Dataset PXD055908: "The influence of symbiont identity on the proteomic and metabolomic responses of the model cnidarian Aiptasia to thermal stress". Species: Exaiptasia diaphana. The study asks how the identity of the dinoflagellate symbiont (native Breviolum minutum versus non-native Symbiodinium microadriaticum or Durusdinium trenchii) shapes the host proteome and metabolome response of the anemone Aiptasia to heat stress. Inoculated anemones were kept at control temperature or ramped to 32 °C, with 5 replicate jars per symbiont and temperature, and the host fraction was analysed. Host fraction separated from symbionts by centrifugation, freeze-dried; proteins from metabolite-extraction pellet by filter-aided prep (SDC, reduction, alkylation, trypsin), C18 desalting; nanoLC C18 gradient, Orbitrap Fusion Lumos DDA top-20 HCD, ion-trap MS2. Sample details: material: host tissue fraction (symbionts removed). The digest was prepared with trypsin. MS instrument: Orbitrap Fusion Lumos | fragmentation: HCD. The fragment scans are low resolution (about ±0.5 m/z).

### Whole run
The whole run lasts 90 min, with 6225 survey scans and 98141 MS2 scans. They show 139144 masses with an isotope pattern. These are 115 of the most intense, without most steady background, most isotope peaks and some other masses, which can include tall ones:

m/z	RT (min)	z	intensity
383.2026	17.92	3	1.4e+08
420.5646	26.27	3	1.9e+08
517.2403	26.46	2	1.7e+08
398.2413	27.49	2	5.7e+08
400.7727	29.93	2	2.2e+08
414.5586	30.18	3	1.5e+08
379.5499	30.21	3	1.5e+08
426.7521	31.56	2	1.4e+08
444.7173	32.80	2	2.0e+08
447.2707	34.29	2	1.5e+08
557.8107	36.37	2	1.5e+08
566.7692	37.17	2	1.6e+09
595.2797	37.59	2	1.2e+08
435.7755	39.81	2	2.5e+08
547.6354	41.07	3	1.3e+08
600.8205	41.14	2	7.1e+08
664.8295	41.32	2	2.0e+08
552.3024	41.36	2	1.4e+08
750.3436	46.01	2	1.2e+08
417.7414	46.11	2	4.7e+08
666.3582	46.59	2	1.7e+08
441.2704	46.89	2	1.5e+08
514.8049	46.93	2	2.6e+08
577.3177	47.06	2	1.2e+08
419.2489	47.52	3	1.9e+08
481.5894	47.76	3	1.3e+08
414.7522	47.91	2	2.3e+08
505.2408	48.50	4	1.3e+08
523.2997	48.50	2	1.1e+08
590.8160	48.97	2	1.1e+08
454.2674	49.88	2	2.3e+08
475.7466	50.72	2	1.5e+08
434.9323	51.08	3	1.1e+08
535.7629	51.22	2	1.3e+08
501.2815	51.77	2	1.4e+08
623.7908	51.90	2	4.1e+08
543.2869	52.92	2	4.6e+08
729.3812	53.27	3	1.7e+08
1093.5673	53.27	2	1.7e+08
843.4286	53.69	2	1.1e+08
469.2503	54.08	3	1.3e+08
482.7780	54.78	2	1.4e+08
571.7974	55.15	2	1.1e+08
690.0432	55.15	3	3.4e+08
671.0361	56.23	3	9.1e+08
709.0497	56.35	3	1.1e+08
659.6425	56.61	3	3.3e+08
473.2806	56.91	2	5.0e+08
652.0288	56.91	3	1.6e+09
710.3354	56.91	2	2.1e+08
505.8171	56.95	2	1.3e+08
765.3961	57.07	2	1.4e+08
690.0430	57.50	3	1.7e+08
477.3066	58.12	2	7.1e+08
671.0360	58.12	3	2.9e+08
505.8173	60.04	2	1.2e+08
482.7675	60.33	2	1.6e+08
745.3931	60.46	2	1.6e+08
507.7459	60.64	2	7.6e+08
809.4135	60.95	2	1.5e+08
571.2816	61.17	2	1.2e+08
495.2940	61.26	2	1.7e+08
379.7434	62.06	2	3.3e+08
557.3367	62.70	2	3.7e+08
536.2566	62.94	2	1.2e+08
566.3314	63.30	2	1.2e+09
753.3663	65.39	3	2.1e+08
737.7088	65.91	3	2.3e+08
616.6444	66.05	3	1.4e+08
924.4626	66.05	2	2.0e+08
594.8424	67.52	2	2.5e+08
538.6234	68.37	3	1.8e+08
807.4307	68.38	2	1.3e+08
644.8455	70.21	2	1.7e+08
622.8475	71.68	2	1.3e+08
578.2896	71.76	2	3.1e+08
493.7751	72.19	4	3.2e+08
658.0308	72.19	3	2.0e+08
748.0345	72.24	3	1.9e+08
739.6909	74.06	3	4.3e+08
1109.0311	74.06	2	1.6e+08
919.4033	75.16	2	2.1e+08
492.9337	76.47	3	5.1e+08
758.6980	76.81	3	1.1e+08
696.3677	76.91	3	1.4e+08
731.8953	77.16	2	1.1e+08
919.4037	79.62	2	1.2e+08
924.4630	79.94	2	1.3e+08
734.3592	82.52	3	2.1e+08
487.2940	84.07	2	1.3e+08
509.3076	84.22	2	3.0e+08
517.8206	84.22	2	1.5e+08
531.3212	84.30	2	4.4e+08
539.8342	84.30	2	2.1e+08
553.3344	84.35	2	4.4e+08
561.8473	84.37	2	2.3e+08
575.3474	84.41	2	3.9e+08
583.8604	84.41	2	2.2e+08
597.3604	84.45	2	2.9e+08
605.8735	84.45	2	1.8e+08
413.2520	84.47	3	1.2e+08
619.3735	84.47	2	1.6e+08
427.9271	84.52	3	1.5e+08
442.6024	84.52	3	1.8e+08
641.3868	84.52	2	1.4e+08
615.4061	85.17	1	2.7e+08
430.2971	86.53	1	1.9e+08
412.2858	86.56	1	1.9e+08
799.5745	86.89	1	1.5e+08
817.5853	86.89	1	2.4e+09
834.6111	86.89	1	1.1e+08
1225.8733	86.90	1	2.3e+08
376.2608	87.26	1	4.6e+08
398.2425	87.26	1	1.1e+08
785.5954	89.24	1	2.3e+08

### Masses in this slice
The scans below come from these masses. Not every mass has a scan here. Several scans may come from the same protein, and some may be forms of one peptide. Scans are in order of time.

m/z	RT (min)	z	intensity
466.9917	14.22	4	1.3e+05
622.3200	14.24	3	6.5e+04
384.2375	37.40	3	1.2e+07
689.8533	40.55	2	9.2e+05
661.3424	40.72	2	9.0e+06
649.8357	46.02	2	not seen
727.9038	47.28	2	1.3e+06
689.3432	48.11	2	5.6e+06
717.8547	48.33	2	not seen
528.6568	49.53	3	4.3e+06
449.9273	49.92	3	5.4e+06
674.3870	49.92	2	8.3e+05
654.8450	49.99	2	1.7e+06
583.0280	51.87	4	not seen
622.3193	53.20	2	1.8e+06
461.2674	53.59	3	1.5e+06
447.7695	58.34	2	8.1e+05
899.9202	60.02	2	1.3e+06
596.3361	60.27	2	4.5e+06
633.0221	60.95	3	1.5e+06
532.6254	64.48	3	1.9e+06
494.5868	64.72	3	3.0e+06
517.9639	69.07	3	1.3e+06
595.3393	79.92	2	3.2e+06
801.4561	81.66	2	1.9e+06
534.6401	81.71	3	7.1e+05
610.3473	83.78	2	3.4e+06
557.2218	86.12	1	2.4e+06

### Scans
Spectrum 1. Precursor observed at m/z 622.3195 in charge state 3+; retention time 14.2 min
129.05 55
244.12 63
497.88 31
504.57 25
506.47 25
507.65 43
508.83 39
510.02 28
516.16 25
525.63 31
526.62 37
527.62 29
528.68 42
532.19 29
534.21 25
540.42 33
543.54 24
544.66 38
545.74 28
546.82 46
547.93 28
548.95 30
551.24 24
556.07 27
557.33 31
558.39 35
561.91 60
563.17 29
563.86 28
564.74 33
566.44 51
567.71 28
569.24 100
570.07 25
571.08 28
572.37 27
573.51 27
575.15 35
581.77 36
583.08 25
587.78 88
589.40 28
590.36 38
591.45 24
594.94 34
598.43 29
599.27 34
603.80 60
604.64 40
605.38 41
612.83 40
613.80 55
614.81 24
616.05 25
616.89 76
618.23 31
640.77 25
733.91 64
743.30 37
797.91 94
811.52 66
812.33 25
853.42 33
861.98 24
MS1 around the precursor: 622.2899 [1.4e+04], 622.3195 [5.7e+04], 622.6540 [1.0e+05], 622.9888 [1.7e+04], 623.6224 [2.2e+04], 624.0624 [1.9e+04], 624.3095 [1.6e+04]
Match: AAQKEEEAHQIKEEPK
Est. probability: 99%
Also possible: n/a
Protein: peptidylprolyl isomerase (A0A913XFT1)
Ion assignments: y1-18 (129.05), y2 (244.12), b9^2 (497.88), y8^2 (504.57), y9^2 (540.42), b10^2 (561.91), y14^3 (575.15), b11^2 (618.23), y12^2 (733.91), y6 (743.30), y13^2 (797.91), b14^2 (811.52), y14^2 (861.98)

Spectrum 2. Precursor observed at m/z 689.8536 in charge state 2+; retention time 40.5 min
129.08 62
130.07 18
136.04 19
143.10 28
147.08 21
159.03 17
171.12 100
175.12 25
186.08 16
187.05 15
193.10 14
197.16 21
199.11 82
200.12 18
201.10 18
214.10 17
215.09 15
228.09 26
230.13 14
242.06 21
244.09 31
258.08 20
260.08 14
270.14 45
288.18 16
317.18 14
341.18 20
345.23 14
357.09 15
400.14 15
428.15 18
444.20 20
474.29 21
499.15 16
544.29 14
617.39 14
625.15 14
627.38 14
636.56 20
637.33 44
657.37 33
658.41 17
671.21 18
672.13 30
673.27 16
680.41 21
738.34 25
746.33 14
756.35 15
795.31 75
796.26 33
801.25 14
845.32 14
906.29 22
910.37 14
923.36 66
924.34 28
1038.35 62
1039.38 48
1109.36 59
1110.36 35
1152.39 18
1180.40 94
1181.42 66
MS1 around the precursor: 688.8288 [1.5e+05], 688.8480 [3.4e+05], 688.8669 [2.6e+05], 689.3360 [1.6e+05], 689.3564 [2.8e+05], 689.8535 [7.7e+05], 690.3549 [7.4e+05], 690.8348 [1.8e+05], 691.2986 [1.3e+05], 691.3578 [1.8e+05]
Match: VVAADQGTYE[Carbamidomethyl]LR
Est. probability: 70%
Also possible: n/a
Protein: Large ribosomal subunit protein eL22 (A0A913Y2Q4), if the peptide is right
Ion assignments: Y immonium (136.04), a2 (171.12), y1 (175.12), b2 (199.11), a3 (242.06), b3 (270.14), y2 (288.18), b4 (341.18), a5 (428.15), y3 (474.29), y4 (637.33), y5 (738.34), y6 (795.31), y6 isotope (796.26), y7 (923.36), y7 isotope (924.34), y8 (1038.35), y8 isotope (1039.38), y9 (1109.36), y9 isotope (1110.36), y10 (1180.40), y10 isotope (1181.42)

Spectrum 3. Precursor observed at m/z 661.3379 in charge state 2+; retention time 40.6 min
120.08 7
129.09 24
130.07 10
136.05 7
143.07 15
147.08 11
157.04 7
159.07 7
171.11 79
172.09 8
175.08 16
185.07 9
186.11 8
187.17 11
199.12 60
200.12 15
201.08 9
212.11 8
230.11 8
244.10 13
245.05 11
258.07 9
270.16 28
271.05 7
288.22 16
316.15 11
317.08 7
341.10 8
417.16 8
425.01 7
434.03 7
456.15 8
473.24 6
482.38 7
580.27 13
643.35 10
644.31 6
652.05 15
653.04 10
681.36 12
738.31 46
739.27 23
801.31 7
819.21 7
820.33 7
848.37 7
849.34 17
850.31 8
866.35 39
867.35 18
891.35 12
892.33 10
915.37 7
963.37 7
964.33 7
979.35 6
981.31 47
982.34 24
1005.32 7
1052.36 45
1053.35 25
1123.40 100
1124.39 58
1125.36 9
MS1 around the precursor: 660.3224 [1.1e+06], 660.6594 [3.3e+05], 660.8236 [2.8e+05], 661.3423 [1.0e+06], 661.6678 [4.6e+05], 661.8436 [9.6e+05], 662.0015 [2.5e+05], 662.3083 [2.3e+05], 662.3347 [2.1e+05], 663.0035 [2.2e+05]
Match: VVAADQGTYELR
Est. probability: 90%
Also possible: n/a
Protein: Large ribosomal subunit protein eL22 (A0A913Y2Q4)
Ion assignments: Y immonium (136.05), y1-18 (157.04), a2 (171.11), y1 (175.08), b2 (199.12), b3 (270.16), y2 (288.22), b4 (341.10), y3 (417.16), b5 (456.15), y4 (580.27), y5 (681.36), y6 (738.31), y6 isotope (739.27), y7-18 (848.37), y7-17 (849.34), y7-17 isotope (850.31), y7 (866.35), y7 isotope (867.35), y8-18 (963.37), y8 (981.31), y8 isotope (982.34), y9 (1052.36), y9 isotope (1053.35), y10 (1123.40), y10 isotope (1124.39)

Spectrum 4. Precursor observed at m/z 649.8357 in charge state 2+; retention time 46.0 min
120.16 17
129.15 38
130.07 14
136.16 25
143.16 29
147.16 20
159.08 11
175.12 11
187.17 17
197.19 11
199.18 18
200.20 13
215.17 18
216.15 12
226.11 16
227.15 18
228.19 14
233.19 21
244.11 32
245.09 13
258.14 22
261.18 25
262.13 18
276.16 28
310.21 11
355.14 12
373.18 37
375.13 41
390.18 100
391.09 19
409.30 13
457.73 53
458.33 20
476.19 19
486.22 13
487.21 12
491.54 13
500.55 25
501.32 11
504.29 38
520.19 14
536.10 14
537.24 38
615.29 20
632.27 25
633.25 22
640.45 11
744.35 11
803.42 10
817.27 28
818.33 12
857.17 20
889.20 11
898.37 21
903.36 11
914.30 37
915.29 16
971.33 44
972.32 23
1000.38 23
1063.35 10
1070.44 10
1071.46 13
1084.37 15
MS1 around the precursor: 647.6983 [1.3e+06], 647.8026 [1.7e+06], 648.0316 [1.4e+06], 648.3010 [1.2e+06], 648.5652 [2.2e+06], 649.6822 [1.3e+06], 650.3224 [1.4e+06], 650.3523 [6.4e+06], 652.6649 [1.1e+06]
Match: LTLGPPEEAESR
Est. probability: 99%
Also possible: n/a
Protein: F-actin-uncapping protein LRRC16A-like (A0A913XXH1)
Ion assignments: y1 (175.12), a2 (187.17), b2-18 (197.19), b2 (215.17), b3-18 (310.21), y7^2 (409.30), y8^2 (457.73), y9^2 (486.22), y7 (817.27), y7 isotope (818.33), y8 (914.30), y8 isotope (915.29), y9 (971.33), y9 isotope (972.32), y10 (1084.37)

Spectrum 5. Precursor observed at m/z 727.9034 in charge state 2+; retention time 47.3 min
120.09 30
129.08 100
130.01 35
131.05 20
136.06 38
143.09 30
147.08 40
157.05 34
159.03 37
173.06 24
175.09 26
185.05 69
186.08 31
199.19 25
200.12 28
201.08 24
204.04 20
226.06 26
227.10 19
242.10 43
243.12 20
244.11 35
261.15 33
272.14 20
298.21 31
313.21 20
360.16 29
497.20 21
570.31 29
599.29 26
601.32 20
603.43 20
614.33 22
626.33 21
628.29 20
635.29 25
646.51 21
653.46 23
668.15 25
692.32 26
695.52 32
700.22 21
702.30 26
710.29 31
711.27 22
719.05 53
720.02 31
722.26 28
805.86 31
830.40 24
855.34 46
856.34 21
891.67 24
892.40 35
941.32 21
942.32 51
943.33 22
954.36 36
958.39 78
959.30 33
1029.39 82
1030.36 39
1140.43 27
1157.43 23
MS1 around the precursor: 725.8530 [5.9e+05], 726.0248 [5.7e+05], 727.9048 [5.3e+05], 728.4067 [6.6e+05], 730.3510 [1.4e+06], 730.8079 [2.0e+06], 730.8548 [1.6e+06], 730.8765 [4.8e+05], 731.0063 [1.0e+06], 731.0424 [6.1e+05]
Match: ALLQAGAQNDIVNK
Est. probability: 99%
Also possible: n/a
Protein: Uncharacterized protein (A0A913YJ76)
Ion assignments: y1-18 (129.08), y1 (147.08), a2 (157.05), b2 (185.05), y2 (261.15), b3 (298.21), y3 (360.16), b5 (497.20), y5-18 or y11-18^2 (570.31), y13^2 (692.32), y6 (702.30), precursor-18^2 (719.05), y7 (830.40), y9 (958.39), y9 isotope (959.30), y10 (1029.39), y10 isotope (1030.36), y11 (1157.43)

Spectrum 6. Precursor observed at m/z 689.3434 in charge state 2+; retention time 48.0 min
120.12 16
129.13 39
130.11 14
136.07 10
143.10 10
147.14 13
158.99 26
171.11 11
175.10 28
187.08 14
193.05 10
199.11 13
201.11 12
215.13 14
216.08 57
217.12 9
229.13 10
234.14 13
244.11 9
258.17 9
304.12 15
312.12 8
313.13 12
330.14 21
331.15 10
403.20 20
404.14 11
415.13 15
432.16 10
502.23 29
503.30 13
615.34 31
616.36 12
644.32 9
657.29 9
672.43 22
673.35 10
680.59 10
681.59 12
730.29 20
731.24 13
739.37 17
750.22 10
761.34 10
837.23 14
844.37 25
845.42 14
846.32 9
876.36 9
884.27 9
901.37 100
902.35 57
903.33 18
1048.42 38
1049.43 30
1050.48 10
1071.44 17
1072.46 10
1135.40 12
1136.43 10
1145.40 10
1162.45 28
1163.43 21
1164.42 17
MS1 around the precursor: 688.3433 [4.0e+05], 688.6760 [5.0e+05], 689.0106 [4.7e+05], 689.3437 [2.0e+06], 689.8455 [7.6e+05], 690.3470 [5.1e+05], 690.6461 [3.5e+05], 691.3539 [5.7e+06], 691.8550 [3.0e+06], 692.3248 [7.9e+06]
Match: TNNFGNDIVVER
Est. probability: 99%
Also possible: n/a
Protein: Large ribosomal subunit protein eL22 (A0A913Y2Q4)
Ion assignments: F immonium (120.12), y1 (175.10), b2-17 (199.11), b2 (216.08), y2 (304.12), b3-18 (312.12), b3-17 (313.13), b3 (330.14), y3 (403.20), y4 (502.23), y5 (615.34), y5 isotope (616.36), y6 (730.29), y7 (844.37), y7 isotope (845.42), b8 (876.36), y8 (901.37), y8 isotope (902.35), y9 (1048.42), y9 isotope (1049.43), y10 (1162.45), y10 isotope (1163.43)

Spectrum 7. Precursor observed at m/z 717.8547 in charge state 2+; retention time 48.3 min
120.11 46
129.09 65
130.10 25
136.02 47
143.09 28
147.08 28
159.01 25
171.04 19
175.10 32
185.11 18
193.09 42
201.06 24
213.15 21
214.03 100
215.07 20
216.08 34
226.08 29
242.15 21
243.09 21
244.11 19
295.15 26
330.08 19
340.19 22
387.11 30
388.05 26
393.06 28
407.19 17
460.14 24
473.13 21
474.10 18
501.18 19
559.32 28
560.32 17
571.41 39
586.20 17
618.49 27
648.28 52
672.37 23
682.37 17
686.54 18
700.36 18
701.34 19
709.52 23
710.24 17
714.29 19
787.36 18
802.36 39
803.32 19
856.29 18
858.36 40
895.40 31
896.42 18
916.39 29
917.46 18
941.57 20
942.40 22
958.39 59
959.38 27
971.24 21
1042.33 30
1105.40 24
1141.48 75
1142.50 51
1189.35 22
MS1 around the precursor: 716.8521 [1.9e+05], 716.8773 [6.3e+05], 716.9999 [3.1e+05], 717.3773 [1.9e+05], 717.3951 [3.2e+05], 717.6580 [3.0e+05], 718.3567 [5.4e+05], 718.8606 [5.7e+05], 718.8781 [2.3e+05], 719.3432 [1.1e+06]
Relative to scan 6, the neutral mass is about 57.02 Da heavier. Recurring here: scan 6's b2, b3 and y1. Shifted by that mass: scan 6's y4 to 559.32, y5 to 672.37, y6 to 787.36, y8 to 958.39, y9 to 1105.40.
Match: TNNFGNDIVVE[Carbamidomethyl]R
Est. probability: 70%
Also possible: n/a
Protein: Large ribosomal subunit protein eL22 (A0A913Y2Q4), if the peptide is right
Ion assignments: F immonium (120.11), y1 (175.10), b2 (216.08), b3 (330.08), b4-17 or y3 (460.14), y4 (559.32), b6 (648.28), y5 (672.37), y6 (787.36), b8-18 (858.36), y8 (958.39), y8 isotope (959.38), y9 (1105.40)

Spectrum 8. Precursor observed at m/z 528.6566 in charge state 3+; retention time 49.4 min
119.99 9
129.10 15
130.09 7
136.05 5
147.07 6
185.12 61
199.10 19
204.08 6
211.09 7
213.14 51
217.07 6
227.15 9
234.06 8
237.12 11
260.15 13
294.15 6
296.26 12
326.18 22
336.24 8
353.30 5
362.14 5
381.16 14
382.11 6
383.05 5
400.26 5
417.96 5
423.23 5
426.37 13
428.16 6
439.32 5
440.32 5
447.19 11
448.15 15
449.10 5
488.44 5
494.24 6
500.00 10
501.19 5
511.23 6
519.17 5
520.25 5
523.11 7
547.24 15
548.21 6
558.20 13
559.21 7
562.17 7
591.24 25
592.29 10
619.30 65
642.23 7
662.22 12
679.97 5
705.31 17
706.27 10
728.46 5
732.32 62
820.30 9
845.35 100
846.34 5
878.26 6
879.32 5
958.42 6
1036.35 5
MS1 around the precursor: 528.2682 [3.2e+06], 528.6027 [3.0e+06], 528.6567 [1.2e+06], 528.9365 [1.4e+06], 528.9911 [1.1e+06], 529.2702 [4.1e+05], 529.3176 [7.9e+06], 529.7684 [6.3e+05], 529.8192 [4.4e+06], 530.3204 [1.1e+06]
Match: KGEIKPLIFPVGTGK
Est. probability: 90%
Also possible: n/a
Protein: peptidylprolyl isomerase (A0A913XFT1)
Ion assignments: F immonium (119.99), y1-18 (129.10), y1 (147.07), y2 (204.08), y7^2 (353.30), y4 (362.14), b4 (428.16), b8^2 (440.32), y6 (558.20), y7 (705.31), y7 isotope (706.27), y14^2 (728.46)

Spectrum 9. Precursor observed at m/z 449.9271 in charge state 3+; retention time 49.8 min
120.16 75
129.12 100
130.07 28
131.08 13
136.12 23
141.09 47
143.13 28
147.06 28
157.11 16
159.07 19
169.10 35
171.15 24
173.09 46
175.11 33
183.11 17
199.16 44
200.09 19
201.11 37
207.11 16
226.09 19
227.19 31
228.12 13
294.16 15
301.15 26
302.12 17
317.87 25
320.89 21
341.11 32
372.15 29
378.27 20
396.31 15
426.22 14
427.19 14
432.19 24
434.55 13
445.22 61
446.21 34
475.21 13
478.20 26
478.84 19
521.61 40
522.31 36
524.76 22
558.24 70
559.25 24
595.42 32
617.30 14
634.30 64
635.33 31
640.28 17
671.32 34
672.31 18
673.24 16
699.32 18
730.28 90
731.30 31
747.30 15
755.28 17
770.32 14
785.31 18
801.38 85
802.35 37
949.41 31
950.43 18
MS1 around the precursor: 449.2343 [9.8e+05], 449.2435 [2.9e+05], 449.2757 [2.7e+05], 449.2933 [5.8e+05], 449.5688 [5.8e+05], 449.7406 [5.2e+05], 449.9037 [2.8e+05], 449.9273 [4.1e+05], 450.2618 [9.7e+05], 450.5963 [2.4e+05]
Match: VTVVSDIPFSKR
Est. probability: 99%
Also possible: n/a
Protein: Large ribosomal subunit protein eL22 (A0A913Y2Q4)
Ion assignments: F immonium (120.16), y1-18 (157.11), a2 (173.09), y1 (175.11), b2-18 (183.11), b2 (201.11), b6^2 (301.15), y5^2 (317.87), y3-18 (372.15), y7^2 (432.19), y8^2 (475.21), y9^2 (524.76), y5-17 (617.30), y5 (634.30), y5 isotope (635.33), y6 (747.30), y8 (949.41), y8 isotope (950.43)

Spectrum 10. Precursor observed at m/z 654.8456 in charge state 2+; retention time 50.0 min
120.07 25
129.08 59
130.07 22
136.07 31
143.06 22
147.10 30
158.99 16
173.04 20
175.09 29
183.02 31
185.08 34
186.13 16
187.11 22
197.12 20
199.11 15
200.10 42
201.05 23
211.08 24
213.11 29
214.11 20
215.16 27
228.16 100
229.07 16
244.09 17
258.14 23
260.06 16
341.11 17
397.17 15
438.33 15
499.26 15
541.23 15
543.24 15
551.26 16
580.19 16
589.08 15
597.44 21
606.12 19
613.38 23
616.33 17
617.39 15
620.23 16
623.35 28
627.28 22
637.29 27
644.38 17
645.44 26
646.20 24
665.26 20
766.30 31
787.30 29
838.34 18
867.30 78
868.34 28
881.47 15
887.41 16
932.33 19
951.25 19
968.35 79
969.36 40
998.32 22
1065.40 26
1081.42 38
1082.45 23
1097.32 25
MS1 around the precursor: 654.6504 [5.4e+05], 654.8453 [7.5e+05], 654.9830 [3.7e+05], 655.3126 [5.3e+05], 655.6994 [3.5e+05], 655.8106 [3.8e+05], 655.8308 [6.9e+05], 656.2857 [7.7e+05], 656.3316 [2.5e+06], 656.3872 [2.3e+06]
Match: LNLTTTNFEQK
Est. probability: 99%
Also possible: n/a
Protein: Protein diaphanous homolog 2-like (A0A913YE90)
Ion assignments: F immonium (120.07), y1-18 (129.08), y1 (147.10), a2 (200.10), b2-17 (211.08), b2 (228.16), b3 (341.11), y9^2 (541.23), b5 (543.24), y4 (551.26), a6 (616.33), b6-17 (627.28), b6 (644.38), y5 (665.26), y6 (766.30), y7 (867.30), y7 isotope (868.34), b8-18 (887.41), y8 (968.35), y8 isotope (969.36), y9 (1081.42), y9 isotope (1082.45)

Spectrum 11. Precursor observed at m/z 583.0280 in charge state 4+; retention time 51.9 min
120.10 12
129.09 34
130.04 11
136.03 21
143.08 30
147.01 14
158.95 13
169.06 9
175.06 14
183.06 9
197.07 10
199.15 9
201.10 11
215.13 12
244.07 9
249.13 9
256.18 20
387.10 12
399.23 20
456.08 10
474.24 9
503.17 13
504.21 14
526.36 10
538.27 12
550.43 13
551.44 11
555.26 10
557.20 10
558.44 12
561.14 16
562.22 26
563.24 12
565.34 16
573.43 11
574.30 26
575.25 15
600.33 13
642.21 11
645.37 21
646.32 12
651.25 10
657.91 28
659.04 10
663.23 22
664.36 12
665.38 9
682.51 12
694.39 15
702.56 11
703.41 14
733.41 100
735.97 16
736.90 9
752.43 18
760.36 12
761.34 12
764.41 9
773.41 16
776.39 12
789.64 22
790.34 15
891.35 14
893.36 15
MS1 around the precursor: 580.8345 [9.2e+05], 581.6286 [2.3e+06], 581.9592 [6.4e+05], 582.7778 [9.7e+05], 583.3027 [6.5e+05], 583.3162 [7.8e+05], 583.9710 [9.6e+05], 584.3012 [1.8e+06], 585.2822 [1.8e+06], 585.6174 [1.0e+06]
Match: EAGM[Oxidation]SYKPVESELDLTYSHR picked at isotope +1
Est. probability: 99%
Also possible: n/a
Protein: glucose-6-phosphate dehydrogenase (NADP(+)) (A0A913XUC5)
Ion assignments: Y immonium (136.03), y1 (175.06), b2-18 (183.06), b2 (201.10), b4-18 (387.10), y3 (399.23), y4 (562.22), y4 isotope (563.24), y5 (663.23), y5 isotope (664.36), y13^2 (773.41), y6 (776.39), y7 (891.35)

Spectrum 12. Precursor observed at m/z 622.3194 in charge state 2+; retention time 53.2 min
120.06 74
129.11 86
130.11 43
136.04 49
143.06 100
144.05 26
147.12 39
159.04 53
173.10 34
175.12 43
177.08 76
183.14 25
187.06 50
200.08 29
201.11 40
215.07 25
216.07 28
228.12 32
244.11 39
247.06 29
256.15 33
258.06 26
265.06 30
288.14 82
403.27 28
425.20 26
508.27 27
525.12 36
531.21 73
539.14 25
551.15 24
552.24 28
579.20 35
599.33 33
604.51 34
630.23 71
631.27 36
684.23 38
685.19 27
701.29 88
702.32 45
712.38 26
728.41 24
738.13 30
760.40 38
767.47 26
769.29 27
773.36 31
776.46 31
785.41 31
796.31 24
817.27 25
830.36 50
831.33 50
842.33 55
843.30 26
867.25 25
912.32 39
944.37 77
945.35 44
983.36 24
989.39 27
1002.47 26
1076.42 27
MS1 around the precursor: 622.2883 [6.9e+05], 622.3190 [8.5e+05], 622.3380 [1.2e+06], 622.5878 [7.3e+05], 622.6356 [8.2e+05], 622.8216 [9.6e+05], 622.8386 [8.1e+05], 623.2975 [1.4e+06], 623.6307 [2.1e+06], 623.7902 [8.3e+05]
Match: EGLNEAVQDLR
Est. probability: 99%
Also possible: n/a
Protein: Protein diaphanous homolog 2-like (A0A913YE90)
Ion assignments: a2 (159.04), y1 (175.12), b2 (187.06), y2 (288.14), y3 (403.27), b5-18 (525.12), y4 (531.21), y5 (630.23), y5 isotope (631.27), y6 (701.29), y6 isotope (702.32), y7 (830.36), y8 (944.37), y8 isotope (945.35)

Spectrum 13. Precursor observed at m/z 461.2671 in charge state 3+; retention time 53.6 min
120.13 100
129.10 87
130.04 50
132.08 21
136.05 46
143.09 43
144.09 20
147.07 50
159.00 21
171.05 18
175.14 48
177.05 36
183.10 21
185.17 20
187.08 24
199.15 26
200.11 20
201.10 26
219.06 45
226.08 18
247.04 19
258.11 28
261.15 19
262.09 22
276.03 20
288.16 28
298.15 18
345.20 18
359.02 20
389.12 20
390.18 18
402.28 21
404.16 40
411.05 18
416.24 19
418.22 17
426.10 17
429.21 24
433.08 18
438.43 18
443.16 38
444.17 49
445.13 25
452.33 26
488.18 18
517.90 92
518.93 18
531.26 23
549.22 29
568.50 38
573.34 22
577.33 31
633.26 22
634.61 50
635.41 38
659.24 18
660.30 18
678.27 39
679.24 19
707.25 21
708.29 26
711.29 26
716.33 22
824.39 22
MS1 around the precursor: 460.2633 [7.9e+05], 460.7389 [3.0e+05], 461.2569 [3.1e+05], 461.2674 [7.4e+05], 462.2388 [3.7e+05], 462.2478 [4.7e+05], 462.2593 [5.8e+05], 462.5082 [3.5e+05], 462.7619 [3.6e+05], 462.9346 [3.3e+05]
Match: VFTPLLH[Carbamidomethyl]QIEK
Est. probability: 75%
Also possible: n/a
Protein: glucose-6-phosphate dehydrogenase (NADP(+)) (A0A913XUC5), if the peptide is right
Ion assignments: F immonium (120.13), y1-18 (129.10), y1 (147.07), a2 (219.06), b2 (247.04), y2-18 (258.11), y2 (276.03), y3 (389.12), y8^2 (517.90), y9^2 (568.50), y5 (711.29), y6 (824.39)

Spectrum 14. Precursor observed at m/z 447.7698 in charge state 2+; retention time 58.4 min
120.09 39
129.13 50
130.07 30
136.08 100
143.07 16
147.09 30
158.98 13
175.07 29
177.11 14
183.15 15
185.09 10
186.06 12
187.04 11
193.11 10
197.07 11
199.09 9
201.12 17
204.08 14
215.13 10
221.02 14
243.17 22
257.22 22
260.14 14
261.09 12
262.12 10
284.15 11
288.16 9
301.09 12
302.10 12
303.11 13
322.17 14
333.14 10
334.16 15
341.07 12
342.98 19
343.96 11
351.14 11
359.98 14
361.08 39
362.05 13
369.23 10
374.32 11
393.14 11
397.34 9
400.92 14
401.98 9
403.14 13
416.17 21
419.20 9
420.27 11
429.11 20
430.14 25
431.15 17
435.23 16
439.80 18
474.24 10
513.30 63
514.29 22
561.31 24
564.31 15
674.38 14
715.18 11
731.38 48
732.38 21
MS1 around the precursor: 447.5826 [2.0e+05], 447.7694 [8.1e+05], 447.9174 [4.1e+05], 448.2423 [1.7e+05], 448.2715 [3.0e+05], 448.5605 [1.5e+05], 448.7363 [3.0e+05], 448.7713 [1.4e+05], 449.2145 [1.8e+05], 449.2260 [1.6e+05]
Match: YGLSLTLK
Est. probability: 99%
Also possible: n/a
Protein: Protein diaphanous homolog 2-like (A0A913YE90)
Ion assignments: y1-18 (129.13), y1 (147.09), a2 (193.11), b2 (221.02), y2 (260.14), b3 (334.16), y3 (361.08), y3 isotope (362.05), b4-18 (403.14), y4 (474.24), y5 (561.31), y6 (674.38), y7 (731.38), y7 isotope (732.38)

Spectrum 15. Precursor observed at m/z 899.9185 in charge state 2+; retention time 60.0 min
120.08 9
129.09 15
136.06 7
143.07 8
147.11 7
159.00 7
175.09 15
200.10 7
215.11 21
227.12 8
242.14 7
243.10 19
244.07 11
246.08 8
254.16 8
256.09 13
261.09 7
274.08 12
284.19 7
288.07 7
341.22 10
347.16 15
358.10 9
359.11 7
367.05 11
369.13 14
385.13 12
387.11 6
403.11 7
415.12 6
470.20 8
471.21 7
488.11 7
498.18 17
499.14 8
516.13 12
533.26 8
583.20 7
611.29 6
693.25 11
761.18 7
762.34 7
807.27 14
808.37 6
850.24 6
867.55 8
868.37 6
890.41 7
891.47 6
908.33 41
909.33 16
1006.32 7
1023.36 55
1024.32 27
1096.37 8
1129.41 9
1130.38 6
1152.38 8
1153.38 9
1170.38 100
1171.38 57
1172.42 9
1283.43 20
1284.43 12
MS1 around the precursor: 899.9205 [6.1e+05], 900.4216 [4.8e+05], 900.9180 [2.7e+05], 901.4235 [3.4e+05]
Match: LEDGTIFDTNC[Carbamidomethyl]SVTAR
Est. probability: 99%
Also possible: n/a
Protein: peptidylprolyl isomerase (A0A913XFT1)
Ion assignments: F immonium (120.08), y1 (175.09), a2 (215.11), b2 (243.10), y2 (246.08), y3 (347.16), b3 (358.10), a4 (387.11), b4 (415.12), a5 (488.11), b5-18 (498.18), b5 (516.13), y5 (533.26), b6-18 (611.29), y6 (693.25), y7 (807.27), y7 isotope (808.37), y8-18 (890.41), y8 (908.33), y8 isotope (909.33), y9-17 (1006.32), y9 (1023.36), y9 isotope (1024.32), y10-18 (1152.38), y10-17 (1153.38), y10 (1170.38), y10 isotope (1171.38), y11 (1283.43), y11 isotope (1284.43)

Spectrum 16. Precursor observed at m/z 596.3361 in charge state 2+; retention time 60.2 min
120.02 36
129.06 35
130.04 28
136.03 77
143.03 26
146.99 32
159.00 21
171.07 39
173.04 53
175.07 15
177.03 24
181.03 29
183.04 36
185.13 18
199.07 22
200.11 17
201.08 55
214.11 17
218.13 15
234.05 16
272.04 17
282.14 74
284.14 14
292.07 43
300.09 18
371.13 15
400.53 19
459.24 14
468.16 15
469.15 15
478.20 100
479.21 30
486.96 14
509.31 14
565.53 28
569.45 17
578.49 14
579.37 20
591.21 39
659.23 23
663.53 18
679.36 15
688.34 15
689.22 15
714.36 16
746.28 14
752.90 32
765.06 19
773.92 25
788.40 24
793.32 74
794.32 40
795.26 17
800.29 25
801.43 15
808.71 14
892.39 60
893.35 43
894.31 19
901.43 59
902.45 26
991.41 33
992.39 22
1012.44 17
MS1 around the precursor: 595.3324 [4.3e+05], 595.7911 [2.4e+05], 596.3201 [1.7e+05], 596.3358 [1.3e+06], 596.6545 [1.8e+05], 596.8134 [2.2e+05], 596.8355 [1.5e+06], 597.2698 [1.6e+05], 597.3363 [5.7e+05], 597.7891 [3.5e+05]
Relative to scan 9, this peptide measures about 156.10 Da lighter. Recurring here: that scan's b2. Moved by the same mass: scan 9's y5 to 478.20 (y4 here), y6 to 591.21 (y5 here), y8 to 793.32 (y7 here).
Match: VTVVSDIPFSK
Est. probability: 99%
Also possible: n/a
Protein: Large ribosomal subunit protein eL22 (A0A913Y2Q4)
Ion assignments: F immonium (120.02), y1-18 (129.06), y1 (146.99), a2 (173.04), b2-18 (183.04), b2 (201.08), y2 (234.05), a3 (272.04), b3-18 (282.14), b3 (300.09), a4 (371.13), b5-18 (468.16), y4 (478.20), y4 isotope (479.21), y5 (591.21), b7 (714.36), y7 (793.32), y7 isotope (794.32), y8 (892.39), y8 isotope (893.35), y9 (991.41), y9 isotope (992.39)

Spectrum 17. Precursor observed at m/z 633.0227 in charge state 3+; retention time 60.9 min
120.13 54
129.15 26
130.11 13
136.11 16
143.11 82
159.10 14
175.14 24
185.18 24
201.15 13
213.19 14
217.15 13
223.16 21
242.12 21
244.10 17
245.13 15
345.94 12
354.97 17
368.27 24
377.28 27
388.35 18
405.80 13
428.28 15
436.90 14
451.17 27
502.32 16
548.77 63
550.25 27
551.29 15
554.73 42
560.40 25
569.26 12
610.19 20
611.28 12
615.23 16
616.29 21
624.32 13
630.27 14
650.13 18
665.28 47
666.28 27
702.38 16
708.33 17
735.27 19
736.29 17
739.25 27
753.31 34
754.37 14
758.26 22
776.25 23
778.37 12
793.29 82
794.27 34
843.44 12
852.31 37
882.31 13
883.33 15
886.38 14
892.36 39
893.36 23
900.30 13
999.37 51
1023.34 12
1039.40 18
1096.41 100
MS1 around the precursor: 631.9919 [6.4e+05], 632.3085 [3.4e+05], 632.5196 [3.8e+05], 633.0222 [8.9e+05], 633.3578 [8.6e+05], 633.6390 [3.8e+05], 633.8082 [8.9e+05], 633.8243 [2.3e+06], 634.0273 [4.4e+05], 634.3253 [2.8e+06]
Match: LQQGLLVASTQQQVIDR
Est. probability: 75%
Also possible: n/a
Protein: F-actin-uncapping protein LRRC16A-like (A0A913XXH1), if the peptide is right
Ion assignments: y1 (175.14), b2 (242.12), y4 (502.32), y5 (630.27), y6 (758.26), y7 (886.38), y16^2 (892.36)

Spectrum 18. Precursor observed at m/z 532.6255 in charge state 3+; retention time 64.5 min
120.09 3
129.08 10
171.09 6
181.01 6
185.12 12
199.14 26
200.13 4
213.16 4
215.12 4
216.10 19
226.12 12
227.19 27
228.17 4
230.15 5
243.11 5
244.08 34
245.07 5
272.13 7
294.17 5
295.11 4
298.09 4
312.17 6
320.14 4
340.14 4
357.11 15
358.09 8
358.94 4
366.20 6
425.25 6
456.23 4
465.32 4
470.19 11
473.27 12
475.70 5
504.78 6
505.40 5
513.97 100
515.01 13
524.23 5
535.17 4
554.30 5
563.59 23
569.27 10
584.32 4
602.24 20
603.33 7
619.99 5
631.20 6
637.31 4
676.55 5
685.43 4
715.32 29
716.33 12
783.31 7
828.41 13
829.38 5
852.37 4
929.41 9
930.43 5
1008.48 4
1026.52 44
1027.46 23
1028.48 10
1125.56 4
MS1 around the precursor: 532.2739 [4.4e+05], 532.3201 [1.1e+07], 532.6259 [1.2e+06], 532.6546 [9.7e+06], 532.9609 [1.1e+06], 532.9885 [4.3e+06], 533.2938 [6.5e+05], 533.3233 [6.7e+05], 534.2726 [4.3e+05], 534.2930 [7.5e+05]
Match: LIEEC[Carbamidomethyl]VSQIVLHR
Est. probability: 90%
Also possible: n/a
Protein: Protein diaphanous homolog 2-like (A0A913YE90)
Ion assignments: a2 (199.14), y3^2 (213.16), b2 (227.19), y2-18 (294.17), y2 (312.17), y3 (425.25), y4 (524.23), y5 (637.31), y11^2 (685.43), y7 (852.37)

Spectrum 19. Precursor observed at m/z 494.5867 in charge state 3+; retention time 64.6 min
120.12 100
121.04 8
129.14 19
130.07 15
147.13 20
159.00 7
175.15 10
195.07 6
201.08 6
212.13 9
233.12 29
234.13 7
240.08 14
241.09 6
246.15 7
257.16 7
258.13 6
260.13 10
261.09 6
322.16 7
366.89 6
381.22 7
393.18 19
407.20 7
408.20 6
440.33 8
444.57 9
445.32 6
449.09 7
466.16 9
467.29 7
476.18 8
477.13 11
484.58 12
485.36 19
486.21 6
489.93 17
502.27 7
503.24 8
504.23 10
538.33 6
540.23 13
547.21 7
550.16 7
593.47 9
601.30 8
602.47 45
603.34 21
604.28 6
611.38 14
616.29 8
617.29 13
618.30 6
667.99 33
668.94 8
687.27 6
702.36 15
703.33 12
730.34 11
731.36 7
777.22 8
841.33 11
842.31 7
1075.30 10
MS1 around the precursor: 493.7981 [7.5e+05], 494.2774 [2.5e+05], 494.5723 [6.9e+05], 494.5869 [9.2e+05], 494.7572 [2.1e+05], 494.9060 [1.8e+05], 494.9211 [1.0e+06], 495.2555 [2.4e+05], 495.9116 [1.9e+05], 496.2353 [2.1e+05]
Match: FLQDHGTFEFLK
Est. probability: 99%
Also possible: n/a
Protein: peptidylprolyl isomerase (A0A913XFT1)
Ion assignments: F immonium (120.12), y1-18 (129.14), y1 (147.13), a2 (233.12), y2 (260.13), y6^2 (393.18), y3 (407.20), a4 (476.18), y8^2 (489.93), b4 (504.23), y9^2 (547.21), y10-18^2 or b10-18^2 (602.47), y10^2 (611.38), y11^2 (667.99), y7 (841.33), y7 isotope (842.31), b9 (1075.30)

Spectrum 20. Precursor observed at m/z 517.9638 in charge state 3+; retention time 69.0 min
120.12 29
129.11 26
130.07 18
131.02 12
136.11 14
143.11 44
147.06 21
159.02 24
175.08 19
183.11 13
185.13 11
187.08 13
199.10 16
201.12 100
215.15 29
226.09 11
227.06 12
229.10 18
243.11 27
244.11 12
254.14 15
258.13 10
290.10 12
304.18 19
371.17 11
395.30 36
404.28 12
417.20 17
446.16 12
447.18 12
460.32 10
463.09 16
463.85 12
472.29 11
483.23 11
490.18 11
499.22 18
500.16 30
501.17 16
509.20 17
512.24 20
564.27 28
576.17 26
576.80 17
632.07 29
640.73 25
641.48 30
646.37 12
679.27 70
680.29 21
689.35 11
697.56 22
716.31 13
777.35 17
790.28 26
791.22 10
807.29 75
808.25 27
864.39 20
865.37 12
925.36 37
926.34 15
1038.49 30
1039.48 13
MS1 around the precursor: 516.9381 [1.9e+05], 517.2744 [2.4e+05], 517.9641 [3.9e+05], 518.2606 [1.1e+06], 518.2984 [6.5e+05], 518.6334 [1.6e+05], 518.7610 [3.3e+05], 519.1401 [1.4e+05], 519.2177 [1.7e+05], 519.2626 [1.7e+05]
Match: unassigned

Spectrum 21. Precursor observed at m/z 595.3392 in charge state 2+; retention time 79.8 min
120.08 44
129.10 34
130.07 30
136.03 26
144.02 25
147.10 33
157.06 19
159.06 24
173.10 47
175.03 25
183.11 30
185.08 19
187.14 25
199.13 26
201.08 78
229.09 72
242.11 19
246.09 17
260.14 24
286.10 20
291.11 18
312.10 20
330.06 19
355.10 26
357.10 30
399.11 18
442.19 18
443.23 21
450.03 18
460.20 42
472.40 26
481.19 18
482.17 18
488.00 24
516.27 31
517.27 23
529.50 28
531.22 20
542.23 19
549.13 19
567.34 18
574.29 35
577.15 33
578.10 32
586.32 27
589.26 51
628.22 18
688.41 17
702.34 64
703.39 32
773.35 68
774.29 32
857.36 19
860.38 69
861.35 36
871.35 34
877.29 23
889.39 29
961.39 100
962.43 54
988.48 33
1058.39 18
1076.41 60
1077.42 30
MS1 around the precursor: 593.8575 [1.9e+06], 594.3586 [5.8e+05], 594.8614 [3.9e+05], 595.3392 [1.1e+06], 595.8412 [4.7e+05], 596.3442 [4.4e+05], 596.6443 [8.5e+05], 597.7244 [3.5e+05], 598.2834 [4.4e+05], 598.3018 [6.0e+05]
Match: LDTSAIESLLK
Est. probability: 99%
Also possible: n/a
Protein: Protein diaphanous homolog 2-like (A0A913YE90)
Ion assignments: y1-18 (129.10), y1 (147.10), a2 (201.08), b2 (229.09), y2-18 (242.11), y2 (260.14), b3-18 (312.10), b3 (330.06), y3-18 (355.10), b4-18 (399.11), y4-18 (442.19), y4-17 (443.23), y4 (460.20), y9^2 (481.19), b5 (488.00), precursor-18^2 (586.32), y5 (589.26), y6 (702.34), y6 isotope (703.39), y7 (773.35), y7 isotope (774.29), y8 (860.38), y8 isotope (861.35), y9 (961.39), y9 isotope (962.43), y10 (1076.41), y10 isotope (1077.42)

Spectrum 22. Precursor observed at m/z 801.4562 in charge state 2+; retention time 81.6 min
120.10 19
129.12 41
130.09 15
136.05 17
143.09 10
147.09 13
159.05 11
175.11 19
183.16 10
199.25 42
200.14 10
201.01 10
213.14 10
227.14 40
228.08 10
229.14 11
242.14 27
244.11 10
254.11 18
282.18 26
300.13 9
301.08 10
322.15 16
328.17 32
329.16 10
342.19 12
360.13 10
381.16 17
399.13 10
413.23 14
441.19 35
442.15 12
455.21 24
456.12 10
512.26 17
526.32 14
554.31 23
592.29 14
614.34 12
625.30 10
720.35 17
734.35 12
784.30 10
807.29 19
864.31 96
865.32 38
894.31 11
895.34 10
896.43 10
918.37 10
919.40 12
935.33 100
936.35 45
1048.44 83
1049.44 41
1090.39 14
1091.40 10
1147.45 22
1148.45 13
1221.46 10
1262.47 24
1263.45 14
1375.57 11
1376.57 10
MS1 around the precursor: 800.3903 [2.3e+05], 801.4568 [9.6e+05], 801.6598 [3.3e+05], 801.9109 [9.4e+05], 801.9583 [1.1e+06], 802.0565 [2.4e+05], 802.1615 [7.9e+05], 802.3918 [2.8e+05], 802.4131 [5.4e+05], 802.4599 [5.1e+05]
Match: LIIDVLAGSQGNFVR
Est. probability: 99%
Also possible: n/a
Protein: glucose-6-phosphate dehydrogenase (NADP(+)) (A0A913XUC5)
Ion assignments: F immonium (120.10), y1 (175.11), a2 (199.25), b2 (227.14), b3-18 (322.15), b4 (455.21), b4 isotope (456.12), a5 (526.32), b5 (554.31), y5 (592.29), y6 or b7-18 (720.35), y7 (807.29), y8 (864.31), y8 isotope (865.32), y9-17 (918.37), y9 (935.33), y9 isotope (936.35), y10 (1048.44), y10 isotope (1049.44), y11 (1147.45), y11 isotope (1148.45), y12 (1262.47), y12 isotope (1263.45), y13 (1375.57), y13 isotope (1376.57)

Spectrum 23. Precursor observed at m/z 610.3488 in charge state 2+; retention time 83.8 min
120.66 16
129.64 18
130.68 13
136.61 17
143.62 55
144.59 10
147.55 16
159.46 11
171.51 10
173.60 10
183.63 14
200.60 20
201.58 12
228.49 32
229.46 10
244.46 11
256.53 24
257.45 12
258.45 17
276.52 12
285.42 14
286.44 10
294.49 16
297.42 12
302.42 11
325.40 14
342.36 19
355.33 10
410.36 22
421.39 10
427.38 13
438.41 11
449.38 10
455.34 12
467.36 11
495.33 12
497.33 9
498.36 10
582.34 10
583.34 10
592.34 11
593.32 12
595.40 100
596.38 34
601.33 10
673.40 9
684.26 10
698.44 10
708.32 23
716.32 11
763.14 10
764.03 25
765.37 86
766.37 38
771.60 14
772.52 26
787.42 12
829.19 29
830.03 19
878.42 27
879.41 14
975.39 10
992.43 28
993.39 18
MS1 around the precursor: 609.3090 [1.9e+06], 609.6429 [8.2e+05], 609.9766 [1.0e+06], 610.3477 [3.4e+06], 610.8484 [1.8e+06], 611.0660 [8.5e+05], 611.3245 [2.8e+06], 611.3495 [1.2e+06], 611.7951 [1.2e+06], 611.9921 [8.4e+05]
Match: GGINLGLPGFFK
Est. probability: 98%
Also possible: n/a
Protein: F-actin-uncapping protein LRRC16A-like (A0A913XXH1)
Ion assignments: b3 (228.49), b4 (342.36), a5 (427.38), b5-17 (438.41), b5 (455.34), b6-17 (495.33), y4 (498.36), y5 (595.40), y5 isotope (596.38), precursor-18^2 (601.33), y6 (708.32), y7 (765.37), y7 isotope (766.37), y8 (878.42), y8 isotope (879.41), y9 (992.43), y9 isotope (993.39)

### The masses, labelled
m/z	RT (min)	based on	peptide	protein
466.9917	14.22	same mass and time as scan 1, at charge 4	AAQKEEEAHQIKEEPK	peptidylprolyl isomerase (A0A913XFT1)
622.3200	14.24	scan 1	AAQKEEEAHQIKEEPK	peptidylprolyl isomerase (A0A913XFT1)
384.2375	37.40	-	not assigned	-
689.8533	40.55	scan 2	VVAADQGTYE[Carbamidomethyl]LR (uncertain)	Large ribosomal subunit protein eL22 (A0A913Y2Q4), if the peptide is right
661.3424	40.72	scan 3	VVAADQGTYELR	Large ribosomal subunit protein eL22 (A0A913Y2Q4)
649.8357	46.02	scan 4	LTLGPPEEAESR	F-actin-uncapping protein LRRC16A-like (A0A913XXH1)
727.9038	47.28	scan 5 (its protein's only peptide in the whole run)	ALLQAGAQNDIVNK	Uncharacterized protein (A0A913YJ76) (rests on one peptide)
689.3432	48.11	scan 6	TNNFGNDIVVER	Large ribosomal subunit protein eL22 (A0A913Y2Q4)
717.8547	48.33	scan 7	TNNFGNDIVVE[Carbamidomethyl]R (uncertain)	Large ribosomal subunit protein eL22 (A0A913Y2Q4), if the peptide is right
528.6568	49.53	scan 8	KGEIKPLIFPVGTGK	peptidylprolyl isomerase (A0A913XFT1)
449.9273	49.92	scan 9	VTVVSDIPFSKR	Large ribosomal subunit protein eL22 (A0A913Y2Q4)
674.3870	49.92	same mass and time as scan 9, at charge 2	VTVVSDIPFSKR	Large ribosomal subunit protein eL22 (A0A913Y2Q4)
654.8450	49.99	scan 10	LNLTTTNFEQK	Protein diaphanous homolog 2-like (A0A913YE90)
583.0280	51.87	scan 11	EAGM[Oxidation]SYKPVESELDLTYSHR picked at isotope +1	glucose-6-phosphate dehydrogenase (NADP(+)) (A0A913XUC5)
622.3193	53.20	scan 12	EGLNEAVQDLR	Protein diaphanous homolog 2-like (A0A913YE90)
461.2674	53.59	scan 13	VFTPLLH[Carbamidomethyl]QIEK (uncertain)	glucose-6-phosphate dehydrogenase (NADP(+)) (A0A913XUC5), if the peptide is right
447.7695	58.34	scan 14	YGLSLTLK	Protein diaphanous homolog 2-like (A0A913YE90)
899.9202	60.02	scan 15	LEDGTIFDTNC[Carbamidomethyl]SVTAR	peptidylprolyl isomerase (A0A913XFT1)
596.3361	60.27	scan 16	VTVVSDIPFSK	Large ribosomal subunit protein eL22 (A0A913Y2Q4)
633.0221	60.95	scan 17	LQQGLLVASTQQQVIDR (uncertain)	F-actin-uncapping protein LRRC16A-like (A0A913XXH1), if the peptide is right
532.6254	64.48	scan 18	LIEEC[Carbamidomethyl]VSQIVLHR	Protein diaphanous homolog 2-like (A0A913YE90)
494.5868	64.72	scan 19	FLQDHGTFEFLK	peptidylprolyl isomerase (A0A913XFT1)
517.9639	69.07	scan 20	not assigned	-
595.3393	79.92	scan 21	LDTSAIESLLK	Protein diaphanous homolog 2-like (A0A913YE90)
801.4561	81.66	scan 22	LIIDVLAGSQGNFVR	glucose-6-phosphate dehydrogenase (NADP(+)) (A0A913XUC5)
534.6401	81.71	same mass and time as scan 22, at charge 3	LIIDVLAGSQGNFVR	glucose-6-phosphate dehydrogenase (NADP(+)) (A0A913XUC5)
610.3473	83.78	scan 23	GGINLGLPGFFK	F-actin-uncapping protein LRRC16A-like (A0A913XXH1)
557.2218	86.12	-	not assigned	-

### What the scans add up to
- Scans 1, 8, 15 and 19: 4 peptides of peptidylprolyl isomerase (A0A913XFT1). These scans cover residues 28-39, 104-119, 148-163 and 167-181 of its 236 residues.
- Scans 3, 6, 9 and 16: 4 peptides of Large ribosomal subunit protein eL22 (A0A913Y2Q4). These scans cover residues 50-61, 66-77 and 98-109 of its 126 residues. Scans 2 and 7 may belong here too.
- Scans 4 and 23: 2 peptides of F-actin-uncapping protein LRRC16A-like (A0A913XXH1). These scans cover residues 129-140 and 1113-1124 of its 1652 residues. Scan 17 may belong here too.
- Scans 10, 12, 14, 18 and 21: 5 peptides of Protein diaphanous homolog 2-like (A0A913YE90). These scans cover residues 208-215, 315-325, 407-419, 476-486 and 1117-1127 of its 1226 residues.
- Scans 11 and 22: 2 peptides of glucose-6-phosphate dehydrogenase (NADP(+)) (A0A913XUC5). These scans cover residues 4-23 and 36-50 of its 111 residues. Scan 13 may belong here too.